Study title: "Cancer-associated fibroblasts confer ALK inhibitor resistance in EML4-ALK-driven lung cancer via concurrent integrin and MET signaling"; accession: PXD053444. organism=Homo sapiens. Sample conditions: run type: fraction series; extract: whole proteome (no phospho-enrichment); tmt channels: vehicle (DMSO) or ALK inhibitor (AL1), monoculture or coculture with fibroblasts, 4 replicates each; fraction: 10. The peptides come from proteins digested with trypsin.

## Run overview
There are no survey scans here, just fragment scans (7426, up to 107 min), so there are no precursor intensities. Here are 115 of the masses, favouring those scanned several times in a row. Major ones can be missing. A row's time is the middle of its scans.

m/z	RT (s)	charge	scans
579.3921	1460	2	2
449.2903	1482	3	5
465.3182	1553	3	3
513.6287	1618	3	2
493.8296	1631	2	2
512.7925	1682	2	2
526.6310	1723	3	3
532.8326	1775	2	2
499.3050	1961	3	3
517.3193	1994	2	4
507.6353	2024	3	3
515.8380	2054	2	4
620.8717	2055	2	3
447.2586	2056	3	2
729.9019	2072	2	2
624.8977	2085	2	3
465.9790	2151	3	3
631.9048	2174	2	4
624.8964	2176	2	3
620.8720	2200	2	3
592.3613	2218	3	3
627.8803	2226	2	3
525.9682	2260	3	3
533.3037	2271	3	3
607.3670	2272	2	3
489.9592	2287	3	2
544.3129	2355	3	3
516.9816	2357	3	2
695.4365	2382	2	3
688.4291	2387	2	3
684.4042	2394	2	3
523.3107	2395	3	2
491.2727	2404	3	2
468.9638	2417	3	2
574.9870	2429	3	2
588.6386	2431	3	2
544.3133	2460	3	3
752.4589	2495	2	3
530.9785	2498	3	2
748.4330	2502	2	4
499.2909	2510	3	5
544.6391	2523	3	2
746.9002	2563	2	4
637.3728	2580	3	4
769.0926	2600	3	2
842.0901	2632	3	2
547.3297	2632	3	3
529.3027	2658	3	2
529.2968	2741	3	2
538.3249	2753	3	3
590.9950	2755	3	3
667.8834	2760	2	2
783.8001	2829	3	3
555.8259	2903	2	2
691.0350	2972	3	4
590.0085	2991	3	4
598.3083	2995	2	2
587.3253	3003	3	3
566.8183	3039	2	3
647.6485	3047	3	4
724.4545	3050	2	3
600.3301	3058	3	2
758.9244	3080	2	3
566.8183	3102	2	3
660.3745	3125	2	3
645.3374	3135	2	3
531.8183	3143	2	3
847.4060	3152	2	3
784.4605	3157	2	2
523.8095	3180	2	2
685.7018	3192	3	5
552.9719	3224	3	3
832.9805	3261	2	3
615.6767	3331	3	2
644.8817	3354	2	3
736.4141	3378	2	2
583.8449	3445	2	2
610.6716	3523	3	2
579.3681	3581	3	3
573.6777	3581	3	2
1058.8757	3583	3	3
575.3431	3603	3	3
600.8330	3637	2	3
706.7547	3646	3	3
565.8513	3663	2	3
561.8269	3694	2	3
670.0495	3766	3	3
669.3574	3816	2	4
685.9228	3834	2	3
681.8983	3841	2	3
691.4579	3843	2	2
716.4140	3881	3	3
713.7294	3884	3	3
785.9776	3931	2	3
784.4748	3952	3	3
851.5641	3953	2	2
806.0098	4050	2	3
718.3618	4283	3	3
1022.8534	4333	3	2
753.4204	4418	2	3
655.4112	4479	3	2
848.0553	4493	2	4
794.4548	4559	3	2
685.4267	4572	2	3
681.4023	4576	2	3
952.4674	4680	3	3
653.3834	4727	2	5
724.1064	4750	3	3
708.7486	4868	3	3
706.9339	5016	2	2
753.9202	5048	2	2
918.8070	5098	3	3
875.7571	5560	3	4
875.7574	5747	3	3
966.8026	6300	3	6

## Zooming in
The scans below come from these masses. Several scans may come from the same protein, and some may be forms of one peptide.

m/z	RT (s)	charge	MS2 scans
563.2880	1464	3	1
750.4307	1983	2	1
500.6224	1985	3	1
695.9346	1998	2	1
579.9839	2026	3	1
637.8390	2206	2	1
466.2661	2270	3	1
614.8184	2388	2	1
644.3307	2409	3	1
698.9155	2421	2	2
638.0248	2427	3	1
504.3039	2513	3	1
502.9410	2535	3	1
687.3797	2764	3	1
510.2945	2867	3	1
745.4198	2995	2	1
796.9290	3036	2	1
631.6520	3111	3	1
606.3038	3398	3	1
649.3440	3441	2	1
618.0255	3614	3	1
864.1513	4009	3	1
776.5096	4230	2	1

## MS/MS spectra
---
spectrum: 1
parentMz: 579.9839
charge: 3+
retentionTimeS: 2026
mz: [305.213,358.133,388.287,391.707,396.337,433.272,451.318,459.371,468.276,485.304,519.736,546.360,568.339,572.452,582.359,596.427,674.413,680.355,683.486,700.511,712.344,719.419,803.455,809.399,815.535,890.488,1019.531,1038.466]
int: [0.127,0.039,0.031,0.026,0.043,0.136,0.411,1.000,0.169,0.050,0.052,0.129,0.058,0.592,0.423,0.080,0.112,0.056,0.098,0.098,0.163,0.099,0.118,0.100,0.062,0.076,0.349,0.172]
Candidates:
- [TMTpro]-QIQESEHMK[TMTpro] (99%)
From: Myosin light chain kinase, smooth muscle (MYLK, Q15746)
Fragment ions: 305.213 whole tag, 433.272 b1, 451.318 y1, 546.360 b2, 582.359 y2, 674.413 b3, 719.419 y3, 803.455 b4, 890.488 b5, 1019.531 b6

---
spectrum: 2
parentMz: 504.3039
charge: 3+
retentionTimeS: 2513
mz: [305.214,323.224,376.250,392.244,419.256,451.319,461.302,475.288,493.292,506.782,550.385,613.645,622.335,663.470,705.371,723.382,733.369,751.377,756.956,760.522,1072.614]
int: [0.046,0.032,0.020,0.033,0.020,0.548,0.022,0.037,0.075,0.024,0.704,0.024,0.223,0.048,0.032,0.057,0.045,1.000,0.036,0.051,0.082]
Candidates:
- [TMTpro]-STEEPIVK[TMTpro] (99%)
From: Cullin-3 (CUL3, Q13618)
Fragment ions: 305.214 whole tag, 392.244 b1, 451.319 y1, 493.292 b2, 550.385 y2, 622.335 b3, 663.470 y3, 723.382 a4, 733.369 b4-H2O, 751.377 b4, 760.522 y4

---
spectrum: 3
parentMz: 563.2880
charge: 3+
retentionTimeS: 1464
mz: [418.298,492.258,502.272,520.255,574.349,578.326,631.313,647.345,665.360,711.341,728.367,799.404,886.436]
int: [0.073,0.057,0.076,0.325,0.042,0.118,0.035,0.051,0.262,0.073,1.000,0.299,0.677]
Candidates:
- [TMTpro]-IC[Carbamidomethyl]SHSAPEQQAR (99%)
From: Surfeit locus protein 6 (SURF6, O75683)
Fragment ions: 418.298 b1, 502.272 y4, 578.326 b2, 631.313 y5, 647.345 b3-H2O, 665.360 b3, 711.341 y6-NH3, 728.367 y6, 799.404 y7, 886.436 y8

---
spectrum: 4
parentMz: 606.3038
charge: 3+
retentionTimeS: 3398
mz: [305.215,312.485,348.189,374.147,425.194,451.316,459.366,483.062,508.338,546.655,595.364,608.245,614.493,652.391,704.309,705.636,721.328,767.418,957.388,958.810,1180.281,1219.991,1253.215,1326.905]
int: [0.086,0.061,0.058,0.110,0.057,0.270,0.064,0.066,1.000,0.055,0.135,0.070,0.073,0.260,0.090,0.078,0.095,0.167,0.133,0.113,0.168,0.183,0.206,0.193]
Candidates:
- C[Carbamidomethyl]NVSFLLSEDGSGK[TMTpro] (99%)
From: Hexokinase-1 (HK1, P19367)
Fragment ions: 305.215 whole tag, 348.189 internal-SFL, 374.147 b3, 451.316 y1, 508.338 y2, 595.364 y3, 608.245 b5, 652.391 y4, 704.309 b6-NH3, 721.328 b6, 767.418 y5

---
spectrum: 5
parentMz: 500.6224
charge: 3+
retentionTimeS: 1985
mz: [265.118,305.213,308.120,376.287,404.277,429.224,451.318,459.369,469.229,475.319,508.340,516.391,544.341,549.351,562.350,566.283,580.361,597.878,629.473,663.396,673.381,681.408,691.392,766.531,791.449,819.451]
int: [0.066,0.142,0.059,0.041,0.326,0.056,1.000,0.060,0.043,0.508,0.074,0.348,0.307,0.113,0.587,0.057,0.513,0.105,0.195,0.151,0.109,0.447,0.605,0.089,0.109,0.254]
Candidates:
- [TMTpro]-VASEQTEK[TMTpro] (99%)
From: Pleckstrin homology domain-containing family O member 2 (PLEKHO2, Q8TD55)
Fragment ions: 305.213 whole tag, 376.287 a1, 404.277 b1, 451.318 y1, 475.319 b2, 544.341 b3-H2O, 562.350 b3, 580.361 y2, 663.396 y3-H2O, 673.381 b4-H2O, 681.408 y3, 691.392 b4, 791.449 y4-H2O, 819.451 b5

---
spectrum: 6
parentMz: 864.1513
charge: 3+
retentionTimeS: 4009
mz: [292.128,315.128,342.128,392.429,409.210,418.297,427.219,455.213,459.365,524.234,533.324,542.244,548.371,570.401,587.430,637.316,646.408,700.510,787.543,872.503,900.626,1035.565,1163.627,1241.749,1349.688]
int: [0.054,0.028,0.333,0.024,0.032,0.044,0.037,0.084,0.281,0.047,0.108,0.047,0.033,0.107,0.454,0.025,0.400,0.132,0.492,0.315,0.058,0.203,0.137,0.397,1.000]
Candidates: no peptide assigned

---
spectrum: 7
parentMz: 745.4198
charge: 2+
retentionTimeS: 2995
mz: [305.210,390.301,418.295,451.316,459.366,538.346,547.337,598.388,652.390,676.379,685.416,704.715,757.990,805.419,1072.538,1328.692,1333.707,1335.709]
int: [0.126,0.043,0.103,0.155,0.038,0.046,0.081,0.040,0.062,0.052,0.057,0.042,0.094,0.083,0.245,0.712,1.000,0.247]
Candidates:
- [TMTpro]-LEEESFK[TMTpro] (99%)
From: Ras GTPase-activating protein 3 (RASA3, Q14644)
Fragment ions: 305.210 whole tag, 390.301 a1, 418.295 b1, 451.316 y1, 547.337 b2, 598.388 y2, 676.379 b3, 685.416 y3, 805.419 b4, 1072.538 y6

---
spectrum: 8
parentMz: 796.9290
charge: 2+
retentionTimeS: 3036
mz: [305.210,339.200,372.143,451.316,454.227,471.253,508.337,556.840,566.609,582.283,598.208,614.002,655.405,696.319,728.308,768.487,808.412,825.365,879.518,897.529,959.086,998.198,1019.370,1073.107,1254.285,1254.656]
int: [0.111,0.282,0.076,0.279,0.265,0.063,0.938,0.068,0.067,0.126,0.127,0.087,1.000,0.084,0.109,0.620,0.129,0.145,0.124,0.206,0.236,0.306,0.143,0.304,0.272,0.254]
Candidates: not identified

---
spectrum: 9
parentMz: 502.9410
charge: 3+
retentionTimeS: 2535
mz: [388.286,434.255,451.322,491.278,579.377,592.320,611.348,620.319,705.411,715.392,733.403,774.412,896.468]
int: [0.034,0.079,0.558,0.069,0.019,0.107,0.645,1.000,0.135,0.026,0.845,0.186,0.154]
Candidates:
- [TMTpro]-EGEIYC[Carbamidomethyl]K[TMTpro] (99%)
From: Cysteine and glycine-rich protein 2 (CSRP2, Q16527)
Fragment ions: 434.255 b1, 451.322 y1, 491.278 b2, 592.320 a3, 611.348 y2, 620.319 b3, 705.411 a4, 715.392 b4-H2O, 733.403 b4, 774.412 y3, 896.468 b5

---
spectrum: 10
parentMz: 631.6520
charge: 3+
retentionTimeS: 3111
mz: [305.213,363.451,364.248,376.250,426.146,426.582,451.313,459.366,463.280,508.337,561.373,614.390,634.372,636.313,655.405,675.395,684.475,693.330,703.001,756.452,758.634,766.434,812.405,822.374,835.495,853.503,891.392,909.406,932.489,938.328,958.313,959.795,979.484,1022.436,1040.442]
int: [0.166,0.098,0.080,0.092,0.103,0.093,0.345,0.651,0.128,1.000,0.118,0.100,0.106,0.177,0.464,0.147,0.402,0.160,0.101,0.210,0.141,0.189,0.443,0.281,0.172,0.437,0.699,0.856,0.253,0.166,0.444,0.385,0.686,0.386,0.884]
Candidates:
- [TMTpro]-SDEGESMPTFGK[TMTpro] (90%)
From: Cell surface hyaluronidase CEMIP2 (CEMIP2, Q9UHN6)
Fragment ions: 305.213 whole tag, 364.248 a1, 451.313 y1, 508.337 y2, 636.313 b3, 655.405 y3, 693.330 b4, 756.452 y4, 822.374 b5, 835.495 y5-H2O, 853.503 y5, 891.392 b6-H2O, 909.406 b6, 1022.436 b7-H2O, 1040.442 b7

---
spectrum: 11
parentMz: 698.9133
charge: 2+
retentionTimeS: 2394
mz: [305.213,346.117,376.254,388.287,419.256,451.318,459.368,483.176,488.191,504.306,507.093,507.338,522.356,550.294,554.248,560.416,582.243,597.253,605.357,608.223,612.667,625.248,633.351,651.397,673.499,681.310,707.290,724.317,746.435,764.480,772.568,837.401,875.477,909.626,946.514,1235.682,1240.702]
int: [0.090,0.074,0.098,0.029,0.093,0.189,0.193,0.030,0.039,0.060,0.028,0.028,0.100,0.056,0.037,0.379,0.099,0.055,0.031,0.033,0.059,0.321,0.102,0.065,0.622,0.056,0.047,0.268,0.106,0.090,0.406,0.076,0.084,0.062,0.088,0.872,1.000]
Candidates:
- [TMTpro]-AQELEAK[TMTpro] (90%)
From: Surfeit locus protein 6 (SURF6, O75683)
Fragment ions: 305.213 whole tag, 376.254 b1, 451.318 y1, 504.306 b2, 522.356 y2, 605.357 a3, 633.351 b3, 651.397 y3, 746.435 b4, 764.480 y4, 875.477 b5, 946.514 b6

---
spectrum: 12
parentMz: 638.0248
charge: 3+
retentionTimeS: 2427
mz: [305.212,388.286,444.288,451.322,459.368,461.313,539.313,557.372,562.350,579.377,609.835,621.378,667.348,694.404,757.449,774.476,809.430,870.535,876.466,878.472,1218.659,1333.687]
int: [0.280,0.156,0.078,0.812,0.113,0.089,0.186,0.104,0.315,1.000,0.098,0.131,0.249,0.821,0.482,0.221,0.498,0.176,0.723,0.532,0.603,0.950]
Candidates:
- [TMTpro]-RIAELSEDDQK[TMTpro] (99%)
From: GTP-binding protein 4 (GTPBP4, Q9BZE4)
Fragment ions: 305.212 whole tag, 444.288 b5(2+), 451.322 y1, 461.313 b1, 557.372 b2-NH3, 562.350 y2-NH3, 579.377 y2, 609.835 b8(2+), 667.348 b9(2+), 694.404 y3, 757.449 b4-NH3, 774.476 b4, 809.430 y4, 870.535 b5-NH3, 1218.659 b8, 1333.687 b9

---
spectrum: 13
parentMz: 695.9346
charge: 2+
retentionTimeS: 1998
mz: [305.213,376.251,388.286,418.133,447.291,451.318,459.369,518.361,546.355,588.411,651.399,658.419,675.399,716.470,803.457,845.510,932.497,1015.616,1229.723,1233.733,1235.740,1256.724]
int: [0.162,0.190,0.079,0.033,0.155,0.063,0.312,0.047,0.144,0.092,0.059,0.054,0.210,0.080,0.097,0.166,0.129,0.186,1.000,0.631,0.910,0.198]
Candidates:
- [TMTpro]-AVLQSHK[TMTpro] (90%)
From: Tudor domain-containing protein 7 (TDRD7, Q8NHU6)
Fragment ions: 305.213 whole tag, 376.251 b1, 451.318 y1, 588.411 b3, 675.399 y3, 716.470 b4, 803.457 y4, 1015.616 y6

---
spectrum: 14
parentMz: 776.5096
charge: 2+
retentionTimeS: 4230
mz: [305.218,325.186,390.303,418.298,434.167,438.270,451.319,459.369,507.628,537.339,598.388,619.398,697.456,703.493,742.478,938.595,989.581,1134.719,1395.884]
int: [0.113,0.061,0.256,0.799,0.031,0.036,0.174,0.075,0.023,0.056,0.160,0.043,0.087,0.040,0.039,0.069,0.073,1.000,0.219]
Candidates:
- [TMTpro]-IPVQLVFK[TMTpro] (99%)
From: CD109 antigen (CD109, Q6YHK3)
Fragment ions: 325.186 internal-PVQ, 390.303 a1, 418.298 b1, 438.270 internal-PVQL, 451.319 y1, 537.339 internal-PVQLV, 598.388 y2, 697.456 y3, 742.478 b4, 938.595 y5, 1134.719 y7

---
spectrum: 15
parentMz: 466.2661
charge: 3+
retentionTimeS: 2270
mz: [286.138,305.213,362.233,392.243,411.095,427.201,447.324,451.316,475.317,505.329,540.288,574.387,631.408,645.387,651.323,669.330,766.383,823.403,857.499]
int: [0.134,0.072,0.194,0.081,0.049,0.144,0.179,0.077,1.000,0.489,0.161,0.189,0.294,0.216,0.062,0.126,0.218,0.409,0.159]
Candidates:
- [TMTpro]-GLVGPELHDR (99%)
From: Plectin (PLEC, Q15149)
Fragment ions: 305.213 whole tag, 362.233 b1, 427.201 y3, 447.324 a2, 475.317 b2, 540.288 y4, 574.387 b3, 631.408 b4, 651.323 y5-H2O, 669.330 y5, 766.383 y6, 823.403 y7, 857.499 b6

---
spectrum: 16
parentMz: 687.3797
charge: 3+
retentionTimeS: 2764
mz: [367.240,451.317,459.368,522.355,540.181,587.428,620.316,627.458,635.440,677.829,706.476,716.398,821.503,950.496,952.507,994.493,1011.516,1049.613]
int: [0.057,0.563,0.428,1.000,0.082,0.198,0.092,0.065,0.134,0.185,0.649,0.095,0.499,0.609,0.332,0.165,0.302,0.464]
Candidates:
- [TMTpro]-SGRQYDIDDAIAK[TMTpro] (99%)
From: Plectin (PLEC, Q15149)
Fragment ions: 451.317 y1, 522.355 y2, 620.316 b8(2+), 635.440 y3, 677.829 b9(2+), 706.476 y4, 716.398 b4-NH3, 821.503 y5, 994.493 b6-NH3, 1011.516 b6, 1049.613 y7

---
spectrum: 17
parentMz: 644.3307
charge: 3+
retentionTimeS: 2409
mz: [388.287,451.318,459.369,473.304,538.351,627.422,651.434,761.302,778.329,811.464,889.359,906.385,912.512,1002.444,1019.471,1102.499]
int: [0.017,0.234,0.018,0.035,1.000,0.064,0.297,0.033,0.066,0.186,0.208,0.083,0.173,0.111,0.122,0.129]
Candidates:
- QFAC[Carbamidomethyl]RDQITC[Carbamidomethyl]ISK[TMTpro] (99%)
From: Prolow-density lipoprotein receptor-related protein 1 (LRP1, Q07954)
Fragment ions: 451.318 y1, 538.351 y2, 651.434 y3, 761.302 b6-NH3, 778.329 b6, 811.464 y4, 889.359 b7-NH3, 906.385 b7, 912.512 y5, 1002.444 b8-NH3, 1019.471 b8, 1102.499 b9-H2O

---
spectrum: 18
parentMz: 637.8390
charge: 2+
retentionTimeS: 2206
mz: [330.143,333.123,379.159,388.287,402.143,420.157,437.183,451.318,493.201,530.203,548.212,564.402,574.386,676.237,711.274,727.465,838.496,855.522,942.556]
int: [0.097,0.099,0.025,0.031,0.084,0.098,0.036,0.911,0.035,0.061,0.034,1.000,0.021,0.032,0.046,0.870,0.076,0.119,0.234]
Candidates:
- SMNSQYLK[TMTpro] (99%)
From: Lysosomal protective protein (CTSA, P10619)
Fragment ions: 333.123 b3, 379.159 internal-SQY, 402.143 b4-H2O, 420.157 b4, 451.318 y1, 493.201 internal-NSQY, 530.203 b5-H2O, 548.212 b5, 564.402 y2, 711.274 b6, 727.465 y3, 838.496 y4-NH3, 855.522 y4, 942.556 y5

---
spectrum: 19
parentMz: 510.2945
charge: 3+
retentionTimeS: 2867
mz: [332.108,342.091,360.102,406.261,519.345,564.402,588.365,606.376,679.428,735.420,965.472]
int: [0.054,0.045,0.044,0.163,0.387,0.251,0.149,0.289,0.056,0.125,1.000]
Candidates:
- [TMTpro]-TLSEDDLK[TMTpro] (99%)
From: Myosin light chain kinase, smooth muscle (MYLK, Q15746)
Fragment ions: 332.108 internal-SED, 342.091 internal-EDD-H2O, 360.102 internal-EDD, 406.261 b1, 519.345 b2, 564.402 y2, 588.365 b3-H2O, 606.376 b3, 679.428 y3, 735.420 b4, 965.472 b6

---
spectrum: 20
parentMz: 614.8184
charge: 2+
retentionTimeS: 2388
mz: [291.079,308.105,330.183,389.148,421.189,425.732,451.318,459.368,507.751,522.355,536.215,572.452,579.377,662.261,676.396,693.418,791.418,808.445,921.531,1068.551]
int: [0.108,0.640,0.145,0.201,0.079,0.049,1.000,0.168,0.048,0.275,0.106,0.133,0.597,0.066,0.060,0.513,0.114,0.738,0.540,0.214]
Candidates:
- FC[Carbamidomethyl]LDNGAK[TMTpro] (99%)
From: Phosphoglycerate kinase 1 (PGK1, P00558)
Fragment ions: 308.105 b2, 389.148 internal-C[Carbamidomethyl]LD, 421.189 b3, 451.318 y1, 522.355 y2, 536.215 b4, 579.377 y3, 676.396 y4-NH3, 693.418 y4, 791.418 y5-NH3, 808.445 y5, 921.531 y6

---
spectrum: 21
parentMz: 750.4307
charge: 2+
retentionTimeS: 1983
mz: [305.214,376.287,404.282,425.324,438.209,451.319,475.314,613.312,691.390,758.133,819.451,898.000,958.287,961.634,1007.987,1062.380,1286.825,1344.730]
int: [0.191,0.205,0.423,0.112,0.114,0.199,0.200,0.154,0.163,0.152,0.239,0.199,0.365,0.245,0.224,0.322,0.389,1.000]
The same neutral mass as scan 5, in a different charge state and at about the same time. The peaks in common include that scan's b1, b2, b4, b5 and y1.
Candidates:
- [TMTpro]-VASEQTEK[TMTpro] (98%)
From: Pleckstrin homology domain-containing family O member 2 (PLEKHO2, Q8TD55)
Fragment ions: 305.214 whole tag, 376.287 a1, 404.282 b1, 451.319 y1, 475.314 b2, 691.390 b4, 819.451 b5

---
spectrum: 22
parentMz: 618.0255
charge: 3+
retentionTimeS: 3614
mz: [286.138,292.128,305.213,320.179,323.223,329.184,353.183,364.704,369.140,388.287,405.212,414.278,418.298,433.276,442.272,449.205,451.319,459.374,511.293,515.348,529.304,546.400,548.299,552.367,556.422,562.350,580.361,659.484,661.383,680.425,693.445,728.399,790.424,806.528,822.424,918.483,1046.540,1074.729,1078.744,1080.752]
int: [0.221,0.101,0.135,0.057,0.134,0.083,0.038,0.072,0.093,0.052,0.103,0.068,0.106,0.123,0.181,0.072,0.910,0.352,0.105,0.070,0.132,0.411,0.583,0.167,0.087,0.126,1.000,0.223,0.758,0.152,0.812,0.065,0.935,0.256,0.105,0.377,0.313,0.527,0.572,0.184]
Candidates:
- [TMTpro]-QDLEQQLLEK[TMTpro] (99%)
From: Golgin subfamily A member 1 (GOLGA1, Q92805)
Fragment ions: 305.213 whole tag, 433.276 b1, 451.319 y1, 548.299 b2, 562.350 y2-H2O, 580.361 y2, 661.383 b3, 693.445 y3, 790.424 b4, 806.528 y4, 918.483 b5, 1046.540 b6

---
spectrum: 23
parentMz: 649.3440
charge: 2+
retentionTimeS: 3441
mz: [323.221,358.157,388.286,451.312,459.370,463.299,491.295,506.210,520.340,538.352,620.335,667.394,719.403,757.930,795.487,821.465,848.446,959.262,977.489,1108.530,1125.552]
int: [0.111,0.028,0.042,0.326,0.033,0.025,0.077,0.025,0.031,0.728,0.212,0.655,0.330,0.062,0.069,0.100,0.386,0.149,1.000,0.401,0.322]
Candidates: unidentified

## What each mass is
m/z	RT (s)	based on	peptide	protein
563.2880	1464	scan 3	[TMTpro]-IC[Carbamidomethyl]SHSAPEQQAR	SURF6
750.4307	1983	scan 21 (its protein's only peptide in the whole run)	[TMTpro]-VASEQTEK[TMTpro]	PLEKHO2 (rests on one peptide)
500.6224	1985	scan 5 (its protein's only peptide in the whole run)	[TMTpro]-VASEQTEK[TMTpro]	PLEKHO2 (rests on one peptide)
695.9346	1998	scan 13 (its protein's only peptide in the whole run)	[TMTpro]-AVLQSHK[TMTpro]	TDRD7 (rests on one peptide)
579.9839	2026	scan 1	[TMTpro]-QIQESEHMK[TMTpro]	MYLK
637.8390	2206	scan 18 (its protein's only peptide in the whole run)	SMNSQYLK[TMTpro]	CTSA (rests on one peptide)
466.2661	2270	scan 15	[TMTpro]-GLVGPELHDR	PLEC
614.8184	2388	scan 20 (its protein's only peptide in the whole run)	FC[Carbamidomethyl]LDNGAK[TMTpro]	PGK1 (rests on one peptide)
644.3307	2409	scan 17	QFAC[Carbamidomethyl]RDQITC[Carbamidomethyl]ISK[TMTpro]	LRP1
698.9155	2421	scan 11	[TMTpro]-AQELEAK[TMTpro]	SURF6
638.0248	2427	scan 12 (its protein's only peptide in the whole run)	[TMTpro]-RIAELSEDDQK[TMTpro]	GTPBP4 (rests on one peptide)
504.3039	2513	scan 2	[TMTpro]-STEEPIVK[TMTpro]	CUL3
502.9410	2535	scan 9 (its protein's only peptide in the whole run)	[TMTpro]-EGEIYC[Carbamidomethyl]K[TMTpro]	CSRP2 (rests on one peptide)
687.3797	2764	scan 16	[TMTpro]-SGRQYDIDDAIAK[TMTpro]	PLEC
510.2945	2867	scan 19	[TMTpro]-TLSEDDLK[TMTpro]	MYLK
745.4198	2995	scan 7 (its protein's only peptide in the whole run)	[TMTpro]-LEEESFK[TMTpro]	RASA3 (rests on one peptide)
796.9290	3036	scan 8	not assigned	-
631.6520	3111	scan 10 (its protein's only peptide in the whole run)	[TMTpro]-SDEGESMPTFGK[TMTpro]	CEMIP2 (rests on one peptide)
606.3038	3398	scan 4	C[Carbamidomethyl]NVSFLLSEDGSGK[TMTpro]	HK1
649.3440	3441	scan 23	not assigned	-
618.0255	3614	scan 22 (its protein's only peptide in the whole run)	[TMTpro]-QDLEQQLLEK[TMTpro]	GOLGA1 (rests on one peptide)
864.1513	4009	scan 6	not assigned	-
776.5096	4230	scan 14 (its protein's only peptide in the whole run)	[TMTpro]-IPVQLVFK[TMTpro]	CD109 (rests on one peptide)

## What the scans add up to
- Scans 1 and 19: 2 peptides of Myosin light chain kinase, smooth muscle (MYLK, Q15746). These scans cover residues 909-916 and 1277-1285 of its 1914 residues.
- Scans 3 and 11: 2 peptides of Surfeit locus protein 6 (SURF6, O75683). These scans cover residues 18-29 and 261-267 of its 361 residues.
- Scans 15 and 16: 2 peptides of Plectin (PLEC, Q15149). These scans cover residues 3888-3897 and 4336-4348 of its 4684 residues.